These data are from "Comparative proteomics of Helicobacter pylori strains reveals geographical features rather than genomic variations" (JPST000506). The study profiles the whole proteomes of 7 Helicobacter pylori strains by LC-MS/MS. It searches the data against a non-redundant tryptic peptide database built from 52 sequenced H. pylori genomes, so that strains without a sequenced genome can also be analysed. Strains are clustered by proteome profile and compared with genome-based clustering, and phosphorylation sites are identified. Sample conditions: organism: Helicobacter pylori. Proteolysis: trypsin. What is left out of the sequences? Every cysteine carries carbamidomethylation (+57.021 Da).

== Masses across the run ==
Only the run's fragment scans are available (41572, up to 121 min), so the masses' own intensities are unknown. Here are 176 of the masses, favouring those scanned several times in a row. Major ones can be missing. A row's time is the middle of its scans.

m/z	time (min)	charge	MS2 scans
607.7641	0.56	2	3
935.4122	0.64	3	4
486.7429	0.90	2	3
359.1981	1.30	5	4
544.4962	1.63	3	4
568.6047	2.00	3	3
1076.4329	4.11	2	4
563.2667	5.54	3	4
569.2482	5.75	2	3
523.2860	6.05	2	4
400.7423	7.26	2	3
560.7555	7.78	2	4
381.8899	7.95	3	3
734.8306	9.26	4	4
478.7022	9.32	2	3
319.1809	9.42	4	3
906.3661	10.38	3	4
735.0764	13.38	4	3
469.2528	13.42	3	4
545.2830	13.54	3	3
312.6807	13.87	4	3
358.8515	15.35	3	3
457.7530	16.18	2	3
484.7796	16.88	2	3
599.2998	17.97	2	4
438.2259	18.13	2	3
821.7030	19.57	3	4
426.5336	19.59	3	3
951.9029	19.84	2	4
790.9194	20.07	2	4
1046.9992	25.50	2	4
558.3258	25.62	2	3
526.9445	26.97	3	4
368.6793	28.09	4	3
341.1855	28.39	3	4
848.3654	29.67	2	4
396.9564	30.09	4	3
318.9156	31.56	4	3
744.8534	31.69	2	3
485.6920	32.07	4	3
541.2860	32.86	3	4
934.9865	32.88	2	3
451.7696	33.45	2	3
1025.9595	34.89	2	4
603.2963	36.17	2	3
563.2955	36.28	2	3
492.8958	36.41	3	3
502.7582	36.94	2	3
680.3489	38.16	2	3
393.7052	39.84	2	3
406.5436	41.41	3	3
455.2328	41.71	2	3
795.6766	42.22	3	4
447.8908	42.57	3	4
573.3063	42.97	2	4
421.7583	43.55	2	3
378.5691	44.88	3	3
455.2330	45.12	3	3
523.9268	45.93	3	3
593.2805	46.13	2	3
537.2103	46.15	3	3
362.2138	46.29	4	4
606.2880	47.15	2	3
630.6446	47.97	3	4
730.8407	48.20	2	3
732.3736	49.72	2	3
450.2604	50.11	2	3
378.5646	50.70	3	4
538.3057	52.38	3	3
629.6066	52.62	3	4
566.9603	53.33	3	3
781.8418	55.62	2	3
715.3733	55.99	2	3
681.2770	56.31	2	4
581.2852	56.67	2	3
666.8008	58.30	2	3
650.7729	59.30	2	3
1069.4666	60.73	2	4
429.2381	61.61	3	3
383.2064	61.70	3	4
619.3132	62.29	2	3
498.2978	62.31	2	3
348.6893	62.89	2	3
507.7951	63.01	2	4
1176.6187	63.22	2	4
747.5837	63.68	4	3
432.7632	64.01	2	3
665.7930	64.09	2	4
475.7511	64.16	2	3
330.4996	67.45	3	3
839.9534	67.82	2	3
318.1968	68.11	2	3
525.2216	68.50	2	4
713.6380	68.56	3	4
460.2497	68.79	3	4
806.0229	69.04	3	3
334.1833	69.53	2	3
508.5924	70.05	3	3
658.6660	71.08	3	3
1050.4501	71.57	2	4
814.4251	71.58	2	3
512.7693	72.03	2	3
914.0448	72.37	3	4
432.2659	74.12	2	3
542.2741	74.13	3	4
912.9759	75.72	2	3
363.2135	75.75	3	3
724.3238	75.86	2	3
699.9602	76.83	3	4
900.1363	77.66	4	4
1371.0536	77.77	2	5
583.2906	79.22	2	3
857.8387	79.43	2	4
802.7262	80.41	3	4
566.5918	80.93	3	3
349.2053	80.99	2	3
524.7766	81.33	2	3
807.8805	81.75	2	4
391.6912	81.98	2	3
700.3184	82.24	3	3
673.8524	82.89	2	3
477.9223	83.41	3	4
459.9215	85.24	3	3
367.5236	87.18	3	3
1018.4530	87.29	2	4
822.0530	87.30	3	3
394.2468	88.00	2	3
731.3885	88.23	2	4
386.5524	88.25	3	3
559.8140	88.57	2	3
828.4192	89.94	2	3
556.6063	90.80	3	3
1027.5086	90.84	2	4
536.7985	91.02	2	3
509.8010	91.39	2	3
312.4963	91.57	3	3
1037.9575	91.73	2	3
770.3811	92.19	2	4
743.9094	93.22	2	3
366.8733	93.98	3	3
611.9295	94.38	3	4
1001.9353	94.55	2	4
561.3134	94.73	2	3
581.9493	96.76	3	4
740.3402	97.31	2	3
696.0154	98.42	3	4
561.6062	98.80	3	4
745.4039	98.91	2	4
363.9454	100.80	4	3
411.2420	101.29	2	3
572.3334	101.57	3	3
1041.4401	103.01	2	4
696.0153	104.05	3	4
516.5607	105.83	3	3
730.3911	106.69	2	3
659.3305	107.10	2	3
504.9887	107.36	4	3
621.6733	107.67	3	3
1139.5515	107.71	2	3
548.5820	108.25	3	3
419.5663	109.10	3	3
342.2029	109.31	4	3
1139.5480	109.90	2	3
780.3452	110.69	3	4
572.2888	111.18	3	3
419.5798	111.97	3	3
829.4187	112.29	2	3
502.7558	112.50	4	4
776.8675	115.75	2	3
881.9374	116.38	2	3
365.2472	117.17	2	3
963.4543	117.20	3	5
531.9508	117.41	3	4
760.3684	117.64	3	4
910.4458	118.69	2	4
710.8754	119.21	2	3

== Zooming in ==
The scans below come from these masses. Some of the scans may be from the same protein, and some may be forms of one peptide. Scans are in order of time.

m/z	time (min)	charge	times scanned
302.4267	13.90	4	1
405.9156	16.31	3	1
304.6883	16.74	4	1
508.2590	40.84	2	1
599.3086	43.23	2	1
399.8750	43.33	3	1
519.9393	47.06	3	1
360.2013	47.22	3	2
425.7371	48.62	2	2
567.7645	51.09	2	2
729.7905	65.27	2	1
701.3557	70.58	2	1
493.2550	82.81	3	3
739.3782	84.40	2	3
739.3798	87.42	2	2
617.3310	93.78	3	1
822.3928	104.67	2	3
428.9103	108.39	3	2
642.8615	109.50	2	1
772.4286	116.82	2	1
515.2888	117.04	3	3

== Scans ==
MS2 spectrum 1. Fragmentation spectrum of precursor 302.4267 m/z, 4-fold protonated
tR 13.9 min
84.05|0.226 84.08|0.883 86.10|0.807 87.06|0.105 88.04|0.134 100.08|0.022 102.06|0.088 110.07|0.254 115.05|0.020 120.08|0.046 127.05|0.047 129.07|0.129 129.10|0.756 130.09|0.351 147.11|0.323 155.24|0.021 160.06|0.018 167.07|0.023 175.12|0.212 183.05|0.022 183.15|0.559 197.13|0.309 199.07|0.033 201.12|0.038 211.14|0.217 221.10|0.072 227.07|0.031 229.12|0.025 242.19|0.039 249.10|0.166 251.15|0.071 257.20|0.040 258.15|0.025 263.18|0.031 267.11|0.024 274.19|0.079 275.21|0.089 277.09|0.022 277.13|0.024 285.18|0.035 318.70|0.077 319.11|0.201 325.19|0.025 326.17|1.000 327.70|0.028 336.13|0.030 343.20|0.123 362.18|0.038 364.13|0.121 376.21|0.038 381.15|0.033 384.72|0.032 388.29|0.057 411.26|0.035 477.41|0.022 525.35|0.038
Ion assignments:
- y1 +K, 147.11
- y2 +K, 275.21
- y3 +L, 388.29
- y4 +H, 525.35
- y4^2+, 263.18
- y5^2+ +E, 327.70
- y6^2+ +N, 384.72
- b2 +PI, 211.14
- b3 +D, 326.17
- y1-H2O, 129.10
- y1-NH3, 130.09
- y2-H2O, 257.20
- y5-H2O^2+, 318.70
- y6-NH3^2+, 376.21
- a2, 183.15
- LK internal, 242.19
- HL internal, 251.15
- NEH internal, 381.15
- immonium E-H2O, 84.05
- immonium K-NH3, 84.08
- immonium L/I, 86.10
- immonium N, 87.06
- immonium D, 88.04
- immonium E, 102.06
- immonium H, 110.07
Possible peptides:
1) PIDLNEHLKK, probability 99%
Source protein: Band 7 domain-containing protein (BIZ48_00650, A0A024C3S1)

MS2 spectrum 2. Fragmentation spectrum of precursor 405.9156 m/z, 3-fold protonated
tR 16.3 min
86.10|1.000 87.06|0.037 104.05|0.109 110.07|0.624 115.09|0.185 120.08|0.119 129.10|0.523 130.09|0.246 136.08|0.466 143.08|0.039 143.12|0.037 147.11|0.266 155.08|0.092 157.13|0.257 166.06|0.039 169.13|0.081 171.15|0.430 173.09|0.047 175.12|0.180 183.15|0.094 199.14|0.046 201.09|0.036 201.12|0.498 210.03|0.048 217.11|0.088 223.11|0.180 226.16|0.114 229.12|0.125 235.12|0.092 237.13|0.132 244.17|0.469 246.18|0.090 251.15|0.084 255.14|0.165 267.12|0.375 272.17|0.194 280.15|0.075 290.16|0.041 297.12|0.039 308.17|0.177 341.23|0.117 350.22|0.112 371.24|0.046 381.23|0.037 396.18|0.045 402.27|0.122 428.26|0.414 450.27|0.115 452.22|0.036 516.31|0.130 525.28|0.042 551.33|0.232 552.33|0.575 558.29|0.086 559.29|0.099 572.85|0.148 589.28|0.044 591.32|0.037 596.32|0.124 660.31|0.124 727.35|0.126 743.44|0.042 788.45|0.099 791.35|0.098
Ion assignments:
- y1 +K, 147.11
- y2 +P, 244.17
- y3 +H, 381.23
- y5 +GL, 551.33
- y9^2+, 516.31
- y10^2+ +L, 572.85
- b3 +ALR, 341.23
- b5 +PN, 552.33
- y1-H2O, 129.10
- y1-NH3, 130.09
- y2-H2O, 226.16
- a2, 157.13
- GLH internal, 308.17
- immonium L/I, 86.10
- immonium N, 87.06
- immonium H, 110.07
Possible peptides:
1) ALRPNLGLHPK, probability 99%
Source protein: Pseudaminic acid synthase (pseI, A0AAE7P5X6)

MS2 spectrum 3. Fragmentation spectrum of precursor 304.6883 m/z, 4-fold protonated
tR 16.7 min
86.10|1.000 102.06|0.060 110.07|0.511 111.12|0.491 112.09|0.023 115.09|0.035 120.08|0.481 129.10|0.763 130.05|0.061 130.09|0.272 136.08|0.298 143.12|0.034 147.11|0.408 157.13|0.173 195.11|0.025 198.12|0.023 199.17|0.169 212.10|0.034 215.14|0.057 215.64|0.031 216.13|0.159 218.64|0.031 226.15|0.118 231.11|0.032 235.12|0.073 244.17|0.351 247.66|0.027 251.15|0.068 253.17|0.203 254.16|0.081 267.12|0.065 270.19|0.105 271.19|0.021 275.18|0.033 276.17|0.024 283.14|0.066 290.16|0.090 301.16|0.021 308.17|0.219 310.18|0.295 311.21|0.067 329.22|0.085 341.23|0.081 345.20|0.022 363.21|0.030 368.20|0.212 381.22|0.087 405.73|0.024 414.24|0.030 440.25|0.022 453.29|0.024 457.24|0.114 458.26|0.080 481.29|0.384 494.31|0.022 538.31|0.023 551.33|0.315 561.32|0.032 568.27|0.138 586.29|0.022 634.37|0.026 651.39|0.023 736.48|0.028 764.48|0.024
The same neutral mass as scan 2, in a different charge state and at about the same time. The peaks in common include scan 2's b3, y1, y2, y3 and y5.
Ion assignments:
- y1 +K, 147.11
- y2 +P, 244.17
- y3 +H, 381.22
- y4 +L, 494.31
- y4^2+, 247.66
- y5 +G, 551.33
- y5^2+, 276.17
- b3 +ALR, 341.23
- y1-H2O, 129.10
- y1-NH3, 130.09
- y2-H2O, 226.15
- a2, 157.13
- GLH internal, 308.17
- RPN internal, 368.20
- LRPN internal, 481.29
- immonium L/I, 86.10
- immonium H, 110.07
- immonium R-NH3, 112.09
Possible peptides:
1) ALRPNLGLHPK, probability 99%
Source protein: Pseudaminic acid synthase (pseI, A0AAE7P5X6)

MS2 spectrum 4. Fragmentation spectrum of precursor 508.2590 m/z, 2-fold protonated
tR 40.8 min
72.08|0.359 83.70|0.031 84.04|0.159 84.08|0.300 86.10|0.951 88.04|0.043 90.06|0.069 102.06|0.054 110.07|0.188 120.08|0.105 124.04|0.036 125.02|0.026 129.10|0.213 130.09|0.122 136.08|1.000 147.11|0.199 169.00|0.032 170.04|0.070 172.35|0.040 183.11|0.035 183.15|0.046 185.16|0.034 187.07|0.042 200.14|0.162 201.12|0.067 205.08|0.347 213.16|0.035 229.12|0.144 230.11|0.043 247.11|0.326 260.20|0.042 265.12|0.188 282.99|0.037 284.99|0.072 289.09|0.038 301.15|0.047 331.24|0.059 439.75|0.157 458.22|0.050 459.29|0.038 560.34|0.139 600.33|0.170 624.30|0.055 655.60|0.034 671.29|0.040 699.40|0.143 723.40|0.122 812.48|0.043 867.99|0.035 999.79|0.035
Ion assignments:
- y1 +K, 147.11
- y2 +L, 260.20
- y3 +A, 331.24
- y4 +Q, 459.29
- y5 +T, 560.34
- y6 +Y, 723.40
- y1-H2O, 129.10
- y1-NH3, 130.09
- a1, 102.06
- a2, 265.12
- TQ internal, 230.11
- TQA internal, 301.15
- immonium E-H2O, 84.04
- immonium K-NH3, 84.08
- immonium L/I, 86.10
- immonium Y, 136.08
Possible peptides:
1) EYYTQALK, probability 99%
Source protein: site-specific DNA-methyltransferase (adenine-specific) (fokIM_2, A0AAD1DAA5)

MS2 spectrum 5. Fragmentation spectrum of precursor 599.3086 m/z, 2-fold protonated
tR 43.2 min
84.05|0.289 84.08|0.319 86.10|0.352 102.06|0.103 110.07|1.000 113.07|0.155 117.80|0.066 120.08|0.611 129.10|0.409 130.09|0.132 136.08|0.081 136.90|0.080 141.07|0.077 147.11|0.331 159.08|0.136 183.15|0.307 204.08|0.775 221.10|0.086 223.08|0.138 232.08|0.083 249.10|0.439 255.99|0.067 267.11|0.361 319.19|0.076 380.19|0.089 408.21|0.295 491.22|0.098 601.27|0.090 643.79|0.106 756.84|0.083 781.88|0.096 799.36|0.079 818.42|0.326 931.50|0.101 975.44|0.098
Ion assignments:
- y1 +K, 147.11
- y7, 818.42
- y8 +I, 931.50
- b2 +EH, 267.11
- b3 +I, 380.19
- y1-H2O, 129.10
- y1-NH3, 130.09
- b2-H2O, 249.10
- b4-H2O, 491.22
- a1, 102.06
- immonium E-H2O, 84.05
- immonium K-NH3, 84.08
- immonium L/I, 86.10
- immonium H, 110.07
Possible peptides:
1) EHIESLNLDK, probability 90%
Source protein: site-specific DNA-methyltransferase (adenine-specific) (fokIM_2, A0AAD1DAA5)

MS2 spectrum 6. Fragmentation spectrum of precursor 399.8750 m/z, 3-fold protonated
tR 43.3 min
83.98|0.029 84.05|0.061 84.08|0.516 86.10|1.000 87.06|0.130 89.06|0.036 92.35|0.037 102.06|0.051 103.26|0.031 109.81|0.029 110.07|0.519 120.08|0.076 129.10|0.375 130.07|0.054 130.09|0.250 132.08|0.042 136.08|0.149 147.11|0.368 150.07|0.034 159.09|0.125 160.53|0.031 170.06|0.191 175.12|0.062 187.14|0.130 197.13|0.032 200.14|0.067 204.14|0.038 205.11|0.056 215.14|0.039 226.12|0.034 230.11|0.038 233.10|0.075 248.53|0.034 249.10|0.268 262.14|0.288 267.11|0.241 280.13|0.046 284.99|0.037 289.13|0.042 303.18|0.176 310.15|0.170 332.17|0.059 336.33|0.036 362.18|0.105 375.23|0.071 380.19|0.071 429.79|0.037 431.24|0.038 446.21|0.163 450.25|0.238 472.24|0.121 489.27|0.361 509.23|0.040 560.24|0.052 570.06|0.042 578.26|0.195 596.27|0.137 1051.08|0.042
The same neutral mass as scan 5, in a different charge state and at about the same time. Shared peaks include scan 5's b2, b3 and y1.
Ion assignments:
- y1 +K, 147.11
- y2 +D, 262.14
- y3 +L, 375.23
- y4 +N, 489.27
- b2 +EH, 267.11
- b3 +I, 380.19
- b5 +ES, 596.27
- y1-H2O, 129.10
- y1-NH3, 130.09
- y4-NH3, 472.24
- b2-H2O, 249.10
- b3-H2O, 362.18
- b5-H2O, 578.26
- a1, 102.06
- immonium E-H2O, 84.05
- immonium K-NH3, 84.08
- immonium L/I, 86.10
- immonium N, 87.06
- immonium H, 110.07
Possible peptides:
1) EHIESLNLDK, probability 99%
Source protein: site-specific DNA-methyltransferase (adenine-specific) (fokIM_2, A0AAD1DAA5)

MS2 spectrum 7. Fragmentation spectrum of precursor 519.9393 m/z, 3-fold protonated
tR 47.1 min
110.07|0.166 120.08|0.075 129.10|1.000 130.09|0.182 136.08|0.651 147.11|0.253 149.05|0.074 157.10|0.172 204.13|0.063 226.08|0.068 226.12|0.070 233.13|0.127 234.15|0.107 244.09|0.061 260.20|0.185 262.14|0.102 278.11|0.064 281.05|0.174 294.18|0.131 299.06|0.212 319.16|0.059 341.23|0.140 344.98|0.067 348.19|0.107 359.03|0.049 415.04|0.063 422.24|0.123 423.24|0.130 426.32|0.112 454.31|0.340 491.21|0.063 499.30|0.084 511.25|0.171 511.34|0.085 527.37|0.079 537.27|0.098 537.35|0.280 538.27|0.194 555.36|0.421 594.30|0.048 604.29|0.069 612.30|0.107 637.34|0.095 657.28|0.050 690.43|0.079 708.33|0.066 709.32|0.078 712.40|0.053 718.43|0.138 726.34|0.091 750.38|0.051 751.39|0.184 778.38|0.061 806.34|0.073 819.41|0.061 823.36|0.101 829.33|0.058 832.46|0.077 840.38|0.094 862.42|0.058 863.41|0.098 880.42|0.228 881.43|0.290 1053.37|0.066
Ion assignments:
- y1 +K, 147.11
- y2 +S, 234.15
- y3 +N, 348.19
- y4 +Y, 511.25
- y5 +T, 612.30
- y6 +N, 726.34
- y7 +N, 840.38
- b3 +RIA, 341.23
- b4 +L, 454.31
- b5 +T, 555.36
- b6 +Y, 718.43
- b7 +N, 832.46
- y1-H2O, 129.10
- y1-NH3, 130.09
- y6-H2O, 708.33
- y6-NH3, 709.32
- y7-NH3, 823.36
- b5-H2O, 537.35
- a4, 426.32
- a5, 527.37
- a6, 690.43
- immonium Y, 136.08
Possible peptides:
1) RIALTYNNTYNSK, probability 99%
Source protein: site-specific DNA-methyltransferase (adenine-specific) (fokIM_2, A0AAD1DAA5)

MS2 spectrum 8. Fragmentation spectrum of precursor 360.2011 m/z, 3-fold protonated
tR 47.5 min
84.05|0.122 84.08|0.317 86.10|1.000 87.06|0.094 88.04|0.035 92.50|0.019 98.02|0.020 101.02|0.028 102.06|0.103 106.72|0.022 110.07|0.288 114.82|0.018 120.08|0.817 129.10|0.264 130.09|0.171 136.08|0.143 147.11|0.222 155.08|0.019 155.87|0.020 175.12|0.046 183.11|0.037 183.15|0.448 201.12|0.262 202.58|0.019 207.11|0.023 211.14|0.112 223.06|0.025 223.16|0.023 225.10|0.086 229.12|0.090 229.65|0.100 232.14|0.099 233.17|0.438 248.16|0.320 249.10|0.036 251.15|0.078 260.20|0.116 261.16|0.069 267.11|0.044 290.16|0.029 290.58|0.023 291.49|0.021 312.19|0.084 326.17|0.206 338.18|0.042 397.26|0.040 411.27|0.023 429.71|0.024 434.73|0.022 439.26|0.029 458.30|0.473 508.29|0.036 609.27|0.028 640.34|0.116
Compared with scan 1, this peptide measures about 128.10 Da lighter. The peaks in common include scan 1's b2, b3 and y1. Moved by the same mass: scan 1's y3 to 260.20 (y2 here), y4 to 397.26 (y3 here).
Ion assignments:
- y1 +K, 147.11
- y2 +L, 260.20
- y3 +H, 397.26
- y5 +NE, 640.34
- y7^2+ +DL, 434.73
- b2 +PI, 211.14
- b3 +D, 326.17
- b4 +L, 439.26
- y1-H2O, 129.10
- y1-NH3, 130.09
- y4-H2O, 508.29
- a2, 183.15
- immonium E-H2O, 84.05
- immonium K-NH3, 84.08
- immonium L/I, 86.10
- immonium N, 87.06
- immonium D, 88.04
- immonium E, 102.06
- immonium H, 110.07
Possible peptides:
1) PIDLNEHLK, probability 99%
Source protein: Band 7 domain-containing protein (BIZ48_00650, A0A024C3S1)

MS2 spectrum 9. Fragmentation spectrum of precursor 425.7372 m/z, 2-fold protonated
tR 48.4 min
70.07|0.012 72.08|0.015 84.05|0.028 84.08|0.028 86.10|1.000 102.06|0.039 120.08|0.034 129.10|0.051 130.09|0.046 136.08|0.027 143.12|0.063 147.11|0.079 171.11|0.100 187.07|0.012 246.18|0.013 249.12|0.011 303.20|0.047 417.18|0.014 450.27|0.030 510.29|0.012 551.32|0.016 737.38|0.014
Ion assignments:
- y1 +K, 147.11
- y2 +V, 246.18
- y3 +G, 303.20
- y4 +F, 450.27
- y5 +T, 551.32
- y7 +GE, 737.38
- b2 +LG, 171.11
- y1-H2O, 129.10
- y1-NH3, 130.09
- a2, 143.12
- GE internal, 187.07
- TF internal, 249.12
- immonium V, 72.08
- immonium E-H2O, 84.05
- immonium K-NH3, 84.08
- immonium L/I, 86.10
- immonium E, 102.06
- immonium F, 120.08
Possible peptides:
1) LGETFGVK, probability 99%
Source protein: Pseudaminic acid synthase (pseI, A0AAE7P5X6)

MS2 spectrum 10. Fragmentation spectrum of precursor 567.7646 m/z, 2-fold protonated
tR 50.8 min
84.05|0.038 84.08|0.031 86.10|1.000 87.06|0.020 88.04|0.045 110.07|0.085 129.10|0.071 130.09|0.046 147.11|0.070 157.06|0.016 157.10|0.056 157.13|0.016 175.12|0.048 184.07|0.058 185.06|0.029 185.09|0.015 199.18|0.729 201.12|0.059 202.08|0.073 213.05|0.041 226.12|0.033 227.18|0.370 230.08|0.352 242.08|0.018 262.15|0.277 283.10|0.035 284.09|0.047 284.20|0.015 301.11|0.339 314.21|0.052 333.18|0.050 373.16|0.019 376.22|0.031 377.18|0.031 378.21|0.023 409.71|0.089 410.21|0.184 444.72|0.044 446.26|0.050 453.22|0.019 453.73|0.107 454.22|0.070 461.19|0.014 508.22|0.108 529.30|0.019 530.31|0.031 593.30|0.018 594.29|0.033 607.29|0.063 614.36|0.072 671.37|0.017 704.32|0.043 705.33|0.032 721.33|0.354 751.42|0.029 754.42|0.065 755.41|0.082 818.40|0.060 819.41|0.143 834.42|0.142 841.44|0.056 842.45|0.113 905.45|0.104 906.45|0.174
Ion assignments:
- y1 +R, 175.12
- y2 +S, 262.15
- y3 +D, 377.18
- y4 +M, 508.22
- y5 +V, 607.29
- y6 +N, 721.33
- y7 +I, 834.42
- y8 +A, 905.45
- b2 +ND, 230.08
- b3 +A, 301.11
- y8-NH3^2+, 444.72
- b2-NH3, 213.05
- b3-H2O, 283.10
- b3-NH3, 284.09
- a1, 87.06
- a2, 202.08
- immonium L/I, 86.10
- immonium D, 88.04
Possible peptides:
1) NDAINVMDSR, probability 99%
Source protein: Band 7 domain-containing protein (BIZ48_00650, A0A024C3S1)
Further peaks fit a co-eluting peptide: ILSPQM[Oxidation]IGEK, 2+, precursor 566.31. Ions: y1 147.11, b2 227.18, b3 314.21, y3 333.18, y4 446.26, y5 593.30, y7 818.40

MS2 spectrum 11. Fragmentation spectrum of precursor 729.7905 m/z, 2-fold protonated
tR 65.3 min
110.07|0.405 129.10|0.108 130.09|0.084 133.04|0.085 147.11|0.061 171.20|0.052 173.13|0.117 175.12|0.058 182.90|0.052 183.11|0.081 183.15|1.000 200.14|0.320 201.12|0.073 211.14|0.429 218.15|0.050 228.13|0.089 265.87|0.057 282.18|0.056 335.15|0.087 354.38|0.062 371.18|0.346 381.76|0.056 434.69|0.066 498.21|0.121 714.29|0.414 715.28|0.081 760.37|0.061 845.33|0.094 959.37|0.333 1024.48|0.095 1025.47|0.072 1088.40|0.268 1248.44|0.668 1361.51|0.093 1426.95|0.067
Ion assignments:
- y1 +R, 175.12
- y2 +C, 335.15
- y3 +Y, 498.21
- y5 +SE, 714.29
- y6 +M, 845.33
- y7 +N, 959.37
- y8 +E, 1088.40
- y9 +C, 1248.44
- y10 +L, 1361.51
- b2 +PL, 211.14
- b3 +C, 371.18
- a2, 183.15
- immonium C(cam), 133.04
Possible peptides:
1) PLCENMSEYCR, probability 90%
Source protein: site-specific DNA-methyltransferase (adenine-specific) (fokIM_2, A0AAD1DAA5)

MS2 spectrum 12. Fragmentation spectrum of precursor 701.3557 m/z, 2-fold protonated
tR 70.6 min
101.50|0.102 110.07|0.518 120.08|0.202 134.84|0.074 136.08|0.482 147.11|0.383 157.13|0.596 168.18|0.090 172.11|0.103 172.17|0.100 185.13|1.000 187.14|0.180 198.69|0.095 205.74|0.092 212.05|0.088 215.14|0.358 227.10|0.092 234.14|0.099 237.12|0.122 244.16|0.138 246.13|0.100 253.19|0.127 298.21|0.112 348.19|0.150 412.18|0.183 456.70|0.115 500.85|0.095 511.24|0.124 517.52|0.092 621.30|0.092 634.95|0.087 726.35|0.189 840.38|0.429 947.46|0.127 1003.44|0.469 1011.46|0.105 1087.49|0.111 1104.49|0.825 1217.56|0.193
Relative to scan 7, this peptide measures about 156.10 Da lighter. Recurring here: scan 7's y1, y2, y3, y4, y6 and y7. Shifted by that mass: scan 7's b3 to 185.13 (b2 here), b4 to 298.21 (b3 here).
Ion assignments:
- y1 +K, 147.11
- y2 +S, 234.14
- y3 +N, 348.19
- y4 +Y, 511.24
- y6 +NT, 726.35
- y7 +N, 840.38
- y8 +Y, 1003.44
- y9 +T, 1104.49
- y10 +L, 1217.56
- b2 +IA, 185.13
- b3 +L, 298.21
- y7-NH3^2+, 412.18
- a2, 157.13
- LT-CO internal, 187.14
- LT internal, 215.14
- immonium Y, 136.08
Possible peptides:
1) IALTYNNTYNSK, probability 99%
Source protein: site-specific DNA-methyltransferase (adenine-specific) (fokIM_2, A0AAD1DAA5)

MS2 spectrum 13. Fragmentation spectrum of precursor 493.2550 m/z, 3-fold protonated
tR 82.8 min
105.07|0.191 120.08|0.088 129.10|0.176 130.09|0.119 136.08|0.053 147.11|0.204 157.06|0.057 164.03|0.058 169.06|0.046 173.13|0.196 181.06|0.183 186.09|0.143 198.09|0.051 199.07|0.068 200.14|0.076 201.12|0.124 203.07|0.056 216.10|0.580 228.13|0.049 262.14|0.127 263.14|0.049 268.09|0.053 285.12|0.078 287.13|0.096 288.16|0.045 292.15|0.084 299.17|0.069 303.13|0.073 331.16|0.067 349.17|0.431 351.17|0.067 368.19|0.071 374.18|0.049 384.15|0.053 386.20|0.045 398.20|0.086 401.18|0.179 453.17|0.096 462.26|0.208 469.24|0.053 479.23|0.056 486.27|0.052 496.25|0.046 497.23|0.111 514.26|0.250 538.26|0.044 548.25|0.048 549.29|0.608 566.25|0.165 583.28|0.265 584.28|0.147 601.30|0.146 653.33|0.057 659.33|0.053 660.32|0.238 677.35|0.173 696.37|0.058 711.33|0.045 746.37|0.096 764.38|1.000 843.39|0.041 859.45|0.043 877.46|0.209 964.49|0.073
Ion assignments:
- y1 +K, 147.11
- y2 +D, 262.14
- y3 +S, 349.17
- y4 +L, 462.26
- y5 +S, 549.29
- y6 +Q, 677.35
- y7 +S, 764.38
- y8 +I, 877.46
- y9 +S, 964.49
- b2 +SQ, 216.10
- b3 +A, 287.13
- b4 +N, 401.18
- b5 +L, 514.26
- b6 +S, 601.30
- y1-H2O, 129.10
- y1-NH3, 130.09
- y3-H2O, 331.16
- y6-H2O, 659.33
- y6-NH3, 660.32
- y7-H2O, 746.37
- y7-NH3^2+, 374.18
- y8-H2O, 859.45
- b2-H2O, 198.09
- b2-NH3, 199.07
- b4-NH3, 384.15
- b5-H2O, 496.25
- b5-NH3, 497.23
- b6-H2O, 583.28
- b7-H2O, 696.37
- a5, 486.27
- LS-CO internal, 173.13
- AN internal, 186.09
- NL-CO internal, 200.14
- LS internal, 201.12
- SD internal, 203.07
- NL internal, 228.13
- SQS-H2O internal, 285.12
- SIS internal, 288.16
- ANL internal, 299.17
- SQS internal, 303.13
- ANLS internal, 386.20
Possible peptides:
1) SQANLSISQSLSDK, probability 99%
Source protein: Band 7 domain-containing protein (BIZ48_00650, A0A024C3S1)

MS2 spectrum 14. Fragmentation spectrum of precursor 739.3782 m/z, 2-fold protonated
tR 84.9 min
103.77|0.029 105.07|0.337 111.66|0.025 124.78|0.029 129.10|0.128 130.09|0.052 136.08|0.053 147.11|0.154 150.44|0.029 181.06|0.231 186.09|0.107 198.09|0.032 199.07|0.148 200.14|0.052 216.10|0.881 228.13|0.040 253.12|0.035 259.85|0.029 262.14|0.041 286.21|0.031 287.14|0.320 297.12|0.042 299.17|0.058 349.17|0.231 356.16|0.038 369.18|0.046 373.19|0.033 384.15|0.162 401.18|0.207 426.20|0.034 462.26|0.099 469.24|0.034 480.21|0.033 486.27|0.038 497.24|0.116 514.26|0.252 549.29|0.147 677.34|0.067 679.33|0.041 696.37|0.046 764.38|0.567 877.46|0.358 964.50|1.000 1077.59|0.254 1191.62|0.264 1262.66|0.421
The same neutral mass as scan 13, in a different charge state, but 2 min later. The peaks in common include scan 13's y2, y3, y4, y5, y6, y7, y8 and y9.
Ion assignments:
- y1 +K, 147.11
- y2 +D, 262.14
- y3 +S, 349.17
- y4 +L, 462.26
- y5 +S, 549.29
- y6 +Q, 677.34
- y7 +S, 764.38
- y8 +I, 877.46
- y9 +S, 964.50
- y10 +L, 1077.59
- y11 +N, 1191.62
- y12 +A, 1262.66
- b2 +SQ, 216.10
- b3 +A, 287.14
- b4 +N, 401.18
- b5 +L, 514.26
- y1-H2O, 129.10
- y1-NH3, 130.09
- b2-H2O, 198.09
- b2-NH3, 199.07
- b4-NH3, 384.15
- b5-NH3, 497.24
- b7-H2O, 696.37
- a5, 486.27
- AN internal, 186.09
- NL-CO internal, 200.14
- NL internal, 228.13
- ANL internal, 299.17
Possible peptides:
1) SQANLSISQSLSDK, probability 99%
Source protein: Band 7 domain-containing protein (BIZ48_00650, A0A024C3S1)

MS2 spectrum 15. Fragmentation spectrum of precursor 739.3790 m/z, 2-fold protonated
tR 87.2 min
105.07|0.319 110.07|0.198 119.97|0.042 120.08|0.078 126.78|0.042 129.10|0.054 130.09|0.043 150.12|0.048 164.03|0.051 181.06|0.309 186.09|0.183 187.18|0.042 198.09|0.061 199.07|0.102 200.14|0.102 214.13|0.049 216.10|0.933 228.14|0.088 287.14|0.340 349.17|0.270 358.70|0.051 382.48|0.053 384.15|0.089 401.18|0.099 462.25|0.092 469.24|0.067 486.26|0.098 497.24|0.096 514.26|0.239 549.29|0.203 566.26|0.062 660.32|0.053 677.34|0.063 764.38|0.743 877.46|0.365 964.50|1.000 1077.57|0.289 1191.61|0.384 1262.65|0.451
Same neutral mass as scan 13, at another charge, but 4 min later. Recurring here: that scan's b5, y3, y4, y5, y6, y7, y8 and y9.
Ion assignments:
- y3 +SDK, 349.17
- y4 +L, 462.25
- y5 +S, 549.29
- y6 +Q, 677.34
- y7 +S, 764.38
- y8 +I, 877.46
- y9 +S, 964.50
- y10 +L, 1077.57
- y11 +N, 1191.61
- y12 +A, 1262.65
- b2 +SQ, 216.10
- b3 +A, 287.14
- b4 +N, 401.18
- b5 +L, 514.26
- y1-H2O, 129.10
- y1-NH3, 130.09
- y6-NH3, 660.32
- b2-H2O, 198.09
- b2-NH3, 199.07
- b4-NH3, 384.15
- b5-NH3, 497.24
- a5, 486.26
- AN internal, 186.09
- NL-CO internal, 200.14
- NL internal, 228.14
Possible peptides:
1) SQANLSISQSLSDK, probability 99%
Source protein: Band 7 domain-containing protein (BIZ48_00650, A0A024C3S1)

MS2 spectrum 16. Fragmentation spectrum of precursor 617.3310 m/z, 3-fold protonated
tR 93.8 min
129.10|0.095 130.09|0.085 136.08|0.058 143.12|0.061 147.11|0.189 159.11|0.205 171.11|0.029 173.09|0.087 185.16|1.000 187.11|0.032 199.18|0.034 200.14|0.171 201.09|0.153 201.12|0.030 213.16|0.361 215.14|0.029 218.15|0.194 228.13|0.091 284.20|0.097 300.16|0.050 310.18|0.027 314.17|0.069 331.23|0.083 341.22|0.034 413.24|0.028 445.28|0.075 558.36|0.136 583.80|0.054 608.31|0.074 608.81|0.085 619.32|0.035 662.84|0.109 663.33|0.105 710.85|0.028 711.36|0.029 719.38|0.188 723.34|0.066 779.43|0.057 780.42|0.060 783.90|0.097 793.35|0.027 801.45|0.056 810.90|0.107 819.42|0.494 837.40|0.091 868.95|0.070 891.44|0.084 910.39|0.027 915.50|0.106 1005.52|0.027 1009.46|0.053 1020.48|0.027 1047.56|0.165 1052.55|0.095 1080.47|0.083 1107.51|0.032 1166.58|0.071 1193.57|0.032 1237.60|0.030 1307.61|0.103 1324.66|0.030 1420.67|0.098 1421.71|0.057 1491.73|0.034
Ion assignments:
- y1 +K, 147.11
- y2 +A, 218.15
- y3 +L, 331.23
- y4 +N, 445.28
- y5 +L, 558.36
- y7 +QD, 801.45
- y8 +N, 915.50
- y9 +H, 1052.55
- y10 +N, 1166.58
- y10^2+, 583.80
- y11^2+ +A, 619.32
- y12 +S, 1324.66
- y12^2+, 662.84
- y13^2+ +L, 719.38
- y14^2+ +E, 783.90
- y15^2+ +A, 819.42
- y16^2+ +V, 868.95
- b2 +IV, 213.16
- b3 +A, 284.20
- b4 +E, 413.24
- y1-H2O, 129.10
- y1-NH3, 130.09
- y2-H2O, 200.14
- y2-NH3, 201.12
- y13-NH3^2+, 710.85
- y15-NH3^2+, 810.90
- b8-H2O, 780.42
- a2, 185.16
- VA-CO internal, 143.12
- VA internal, 171.11
- AE-CO internal, 173.09
- AE internal, 201.09
- LN internal, 228.13
- VAE internal, 300.16
- AEL internal, 314.17
- LNL internal, 341.22
- y13-NH3^2+ M+1, 711.36
Possible peptides:
1) IVAELSANHNQDLNLAK, probability 99%
Source protein: Pseudaminic acid synthase (pseI, A0AAE7P5X6)

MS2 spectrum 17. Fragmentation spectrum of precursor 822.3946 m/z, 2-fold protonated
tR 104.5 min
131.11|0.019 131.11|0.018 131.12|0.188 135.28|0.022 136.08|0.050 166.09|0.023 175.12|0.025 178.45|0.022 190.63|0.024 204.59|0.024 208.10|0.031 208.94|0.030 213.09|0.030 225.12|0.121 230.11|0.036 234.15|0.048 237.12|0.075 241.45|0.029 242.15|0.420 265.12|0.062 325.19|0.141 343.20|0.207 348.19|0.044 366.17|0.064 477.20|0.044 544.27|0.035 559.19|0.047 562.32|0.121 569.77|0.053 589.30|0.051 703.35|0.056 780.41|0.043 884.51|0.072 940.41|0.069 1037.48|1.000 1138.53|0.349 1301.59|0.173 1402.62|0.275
Ion assignments:
- y2 +SK, 234.15
- y3 +N, 348.19
- y5 +TL, 562.32
- y8 +SCM, 940.41
- y9 +P, 1037.48
- y10 +T, 1138.53
- y10^2+, 569.77
- y11 +Y, 1301.59
- y12 +T, 1402.62
- b2 +LQ, 242.15
- b3 +T, 343.20
- b2-NH3, 225.12
- b3-H2O, 325.19
- b5-H2O, 589.30
- QT internal, 230.11
- TY-CO internal, 237.12
- TY internal, 265.12
- TYT internal, 366.17
- immonium Y, 136.08
Possible peptides:
1) LQTYTPSCMTLNSK, probability 99%
Source protein: Pseudaminic acid synthase (pseI, A0AAE7P5X6)

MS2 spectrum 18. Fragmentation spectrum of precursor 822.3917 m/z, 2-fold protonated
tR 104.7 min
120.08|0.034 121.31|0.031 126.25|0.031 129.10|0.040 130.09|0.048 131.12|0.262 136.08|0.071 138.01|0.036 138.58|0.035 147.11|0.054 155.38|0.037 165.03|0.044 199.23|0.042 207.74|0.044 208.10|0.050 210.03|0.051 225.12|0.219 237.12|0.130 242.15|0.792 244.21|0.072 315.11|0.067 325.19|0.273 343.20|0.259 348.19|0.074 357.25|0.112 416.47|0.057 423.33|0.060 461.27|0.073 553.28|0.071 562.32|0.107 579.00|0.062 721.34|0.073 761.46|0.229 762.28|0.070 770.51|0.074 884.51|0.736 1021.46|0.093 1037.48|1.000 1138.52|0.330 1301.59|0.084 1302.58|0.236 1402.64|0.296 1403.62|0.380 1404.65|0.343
Same precursor as scan 17 and at about the same time. Recurring here: that scan's b2, b3, y3, y5, y9, y10, y11 and y12.
Ion assignments:
- y1 +K, 147.11
- y3 +NS, 348.19
- y4 +L, 461.27
- y5 +T, 562.32
- y9, 1037.48
- y10 +T, 1138.52
- y11 +Y, 1301.59
- y12 +T, 1402.64
- b2 +LQ, 242.15
- b3 +T, 343.20
- y1-H2O, 129.10
- y1-NH3, 130.09
- b2-NH3, 225.12
- b3-H2O, 325.19
- immonium Y, 136.08
Possible peptides:
1) LQTYTPSCMTLNSK, probability 99%
Source protein: Pseudaminic acid synthase (pseI, A0AAE7P5X6)

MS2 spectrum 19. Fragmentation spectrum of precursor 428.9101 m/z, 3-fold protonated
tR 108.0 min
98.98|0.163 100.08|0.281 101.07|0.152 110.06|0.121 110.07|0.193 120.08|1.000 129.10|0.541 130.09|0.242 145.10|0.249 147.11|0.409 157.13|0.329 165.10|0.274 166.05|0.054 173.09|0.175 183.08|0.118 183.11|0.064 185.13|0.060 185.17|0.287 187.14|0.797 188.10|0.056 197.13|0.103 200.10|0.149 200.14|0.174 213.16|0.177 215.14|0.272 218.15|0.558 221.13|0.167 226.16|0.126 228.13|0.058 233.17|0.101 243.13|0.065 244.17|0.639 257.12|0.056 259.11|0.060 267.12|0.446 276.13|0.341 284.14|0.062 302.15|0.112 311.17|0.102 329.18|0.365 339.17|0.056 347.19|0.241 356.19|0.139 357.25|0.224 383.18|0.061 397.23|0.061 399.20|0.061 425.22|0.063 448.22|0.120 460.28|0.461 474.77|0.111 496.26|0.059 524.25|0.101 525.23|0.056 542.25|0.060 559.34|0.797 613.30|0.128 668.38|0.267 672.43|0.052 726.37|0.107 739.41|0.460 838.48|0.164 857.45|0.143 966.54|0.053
Ion assignments:
- y1 +K, 147.11
- y2 +A, 218.15
- y3 +E, 347.19
- y4 +I, 460.28
- y5 +V, 559.34
- y6 +I, 672.43
- b2 +AQ, 200.10
- b3 +G, 257.12
- b4 +V, 356.19
- b6 +AD, 542.25
- b7 +A, 613.30
- b8 +I, 726.37
- y1-H2O, 129.10
- y1-NH3, 130.09
- y2-H2O, 200.14
- y3-H2O, 329.18
- b2-NH3, 183.08
- b4-NH3, 339.17
- b6-H2O, 524.25
- b6-NH3, 525.23
- GVA internal, 228.13
- immonium Q, 101.07
Possible peptides:
1) AQGVADAIVIEAK, probability 99%
Source protein: Band 7 domain-containing protein (BIZ48_00650, A0A024C3S1)

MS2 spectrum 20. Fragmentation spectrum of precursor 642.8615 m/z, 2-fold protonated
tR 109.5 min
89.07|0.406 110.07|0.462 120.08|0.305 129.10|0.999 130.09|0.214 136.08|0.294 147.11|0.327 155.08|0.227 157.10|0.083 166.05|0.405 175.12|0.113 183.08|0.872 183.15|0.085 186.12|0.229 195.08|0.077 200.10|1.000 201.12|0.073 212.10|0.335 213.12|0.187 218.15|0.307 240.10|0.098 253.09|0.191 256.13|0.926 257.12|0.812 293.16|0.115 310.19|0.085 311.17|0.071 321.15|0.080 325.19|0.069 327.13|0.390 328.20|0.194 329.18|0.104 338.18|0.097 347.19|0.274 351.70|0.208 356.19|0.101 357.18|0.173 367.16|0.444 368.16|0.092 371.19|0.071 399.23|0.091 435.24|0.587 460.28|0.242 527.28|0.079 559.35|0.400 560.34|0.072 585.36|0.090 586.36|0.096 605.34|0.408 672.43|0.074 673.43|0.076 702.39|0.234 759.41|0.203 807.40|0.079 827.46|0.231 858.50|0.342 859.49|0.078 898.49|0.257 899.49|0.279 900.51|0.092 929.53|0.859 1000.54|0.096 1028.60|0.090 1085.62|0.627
Same neutral mass as scan 19, in a different charge state. Shared peaks include that scan's b3, b4, y1, y2, y3, y4, y5 and y6.
Ion assignments:
- y1 +K, 147.11
- y2 +A, 218.15
- y3 +E, 347.19
- y4 +I, 460.28
- y5 +V, 559.35
- y6 +I, 672.43
- y8 +DA, 858.50
- y9 +A, 929.53
- y10 +V, 1028.60
- y11 +G, 1085.62
- b2 +AQ, 200.10
- b3 +G, 257.12
- b4 +V, 356.19
- y1-H2O, 129.10
- y1-NH3, 130.09
- y2-NH3, 201.12
- y3-H2O, 329.18
- y6-NH3^2+, 328.20
- b2-NH3, 183.08
- b3-NH3, 240.10
- b4-H2O, 338.18
- GV internal, 157.10
- VADA internal, 357.18
- ADAI internal, 371.19
- DAIV internal, 399.23
Possible peptides:
1) AQGVADAIVIEAK, probability 99%
Source protein: Band 7 domain-containing protein (BIZ48_00650, A0A024C3S1)

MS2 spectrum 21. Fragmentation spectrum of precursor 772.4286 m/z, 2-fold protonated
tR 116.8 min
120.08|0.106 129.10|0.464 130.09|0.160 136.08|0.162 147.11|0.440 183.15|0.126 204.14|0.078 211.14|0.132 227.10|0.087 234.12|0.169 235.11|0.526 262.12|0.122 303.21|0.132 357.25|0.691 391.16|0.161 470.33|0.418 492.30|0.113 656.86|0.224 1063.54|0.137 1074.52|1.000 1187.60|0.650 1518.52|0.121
Ion assignments:
- y1 +K, 147.11
- y3 +PI, 357.25
- y4 +L, 470.33
- b10, 1074.52
- b11 +L, 1187.60
- y1-H2O, 129.10
- y1-NH3, 130.09
- LP-CO internal, 183.15
- LP internal, 211.14
- immonium Y, 136.08
Possible peptides:
1) SVVGRYPAEDLPIK, probability 60%
Source protein: Band 7 domain-containing protein (BIZ48_00650, A0A024C3S1), if the peptide is right

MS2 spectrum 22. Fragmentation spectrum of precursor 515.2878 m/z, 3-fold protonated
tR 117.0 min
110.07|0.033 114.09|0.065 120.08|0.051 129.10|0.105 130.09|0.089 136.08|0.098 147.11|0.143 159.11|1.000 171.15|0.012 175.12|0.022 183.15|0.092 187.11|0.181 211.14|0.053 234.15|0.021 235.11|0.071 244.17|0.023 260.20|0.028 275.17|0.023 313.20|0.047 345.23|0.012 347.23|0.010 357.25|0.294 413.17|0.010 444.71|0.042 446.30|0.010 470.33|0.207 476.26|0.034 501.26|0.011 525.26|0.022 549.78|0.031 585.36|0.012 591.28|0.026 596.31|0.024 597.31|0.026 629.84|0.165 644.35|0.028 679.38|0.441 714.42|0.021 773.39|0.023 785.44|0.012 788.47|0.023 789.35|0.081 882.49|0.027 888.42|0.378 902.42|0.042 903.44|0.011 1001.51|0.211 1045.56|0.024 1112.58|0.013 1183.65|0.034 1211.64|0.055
Ion assignments:
- y1 +K, 147.11
- y2 +I, 260.20
- y3 +P, 357.25
- y4 +L, 470.33
- y5 +D, 585.36
- y7 +AE, 785.44
- y8 +P, 882.49
- y9 +Y, 1045.56
- y11^2+ +GR, 629.84
- y12^2+ +V, 679.38
- b2 +SV, 187.11
- y1-H2O, 129.10
- y1-NH3, 130.09
- y10-H2O, 1183.65
- b6-H2O, 644.35
- a2, 159.11
- LP-CO internal, 183.15
- LP internal, 211.14
- VGR internal, 313.20
- PAED internal, 413.17
- VGRY internal, 476.26
- immonium Y, 136.08
Possible peptides:
1) SVVGRYPAEDLPIK, probability 99%
Source protein: Band 7 domain-containing protein (BIZ48_00650, A0A024C3S1)

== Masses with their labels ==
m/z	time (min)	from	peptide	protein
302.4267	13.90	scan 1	PIDLNEHLKK	Band 7 domain-containing protein (A0A024C3S1)
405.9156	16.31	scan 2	ALRPNLGLHPK	pseI
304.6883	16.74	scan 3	ALRPNLGLHPK	pseI
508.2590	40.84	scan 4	EYYTQALK	site-specific DNA-methyltransferase (adenine-specific) (A0AAD1DAA5)
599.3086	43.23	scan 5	EHIESLNLDK	site-specific DNA-methyltransferase (adenine-specific) (A0AAD1DAA5)
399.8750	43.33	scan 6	EHIESLNLDK	site-specific DNA-methyltransferase (adenine-specific) (A0AAD1DAA5)
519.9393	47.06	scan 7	RIALTYNNTYNSK	site-specific DNA-methyltransferase (adenine-specific) (A0AAD1DAA5)
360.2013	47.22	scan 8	PIDLNEHLK	Band 7 domain-containing protein (A0A024C3S1)
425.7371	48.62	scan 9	LGETFGVK	pseI
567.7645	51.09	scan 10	NDAINVMDSR	Band 7 domain-containing protein (A0A024C3S1)
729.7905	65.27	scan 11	PLCENMSEYCR	site-specific DNA-methyltransferase (adenine-specific) (A0AAD1DAA5)
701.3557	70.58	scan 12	IALTYNNTYNSK	site-specific DNA-methyltransferase (adenine-specific) (A0AAD1DAA5)
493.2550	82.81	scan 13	SQANLSISQSLSDK	Band 7 domain-containing protein (A0A024C3S1)
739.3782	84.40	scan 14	SQANLSISQSLSDK	Band 7 domain-containing protein (A0A024C3S1)
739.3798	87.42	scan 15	SQANLSISQSLSDK	Band 7 domain-containing protein (A0A024C3S1)
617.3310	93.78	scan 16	IVAELSANHNQDLNLAK	pseI
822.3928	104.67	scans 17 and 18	LQTYTPSCMTLNSK	pseI
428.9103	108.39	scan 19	AQGVADAIVIEAK	Band 7 domain-containing protein (A0A024C3S1)
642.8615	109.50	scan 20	AQGVADAIVIEAK	Band 7 domain-containing protein (A0A024C3S1)
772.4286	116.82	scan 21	SVVGRYPAEDLPIK (uncertain)	Band 7 domain-containing protein (A0A024C3S1), if the peptide is right
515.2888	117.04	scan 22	SVVGRYPAEDLPIK	Band 7 domain-containing protein (A0A024C3S1)

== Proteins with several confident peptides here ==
- Scans 1, 8, 10, 13, 14, 15, 19, 20 and 22: 6 peptides of Band 7 domain-containing protein (BIZ48_00650, A0A024C3S1). These scans cover residues 2-11, 127-136, 181-194, 280-292 and 295-308 of its 362 residues. Scan 21 may belong here too.
- Scans 2, 3, 9, 16, 17 and 18: 4 peptides of Pseudaminic acid synthase (pseI, A0AAE7P5X6). These scans cover residues 7-23, 39-52, 191-198 and 301-311 of its 342 residues.
- Scans 4, 5, 6, 7, 11 and 12: 5 peptides of site-specific DNA-methyltransferase (adenine-specific) (fokIM_2, A0AAD1DAA5). These scans cover residues 89-96, 124-133, 239-249 and 267-279 of its 333 residues.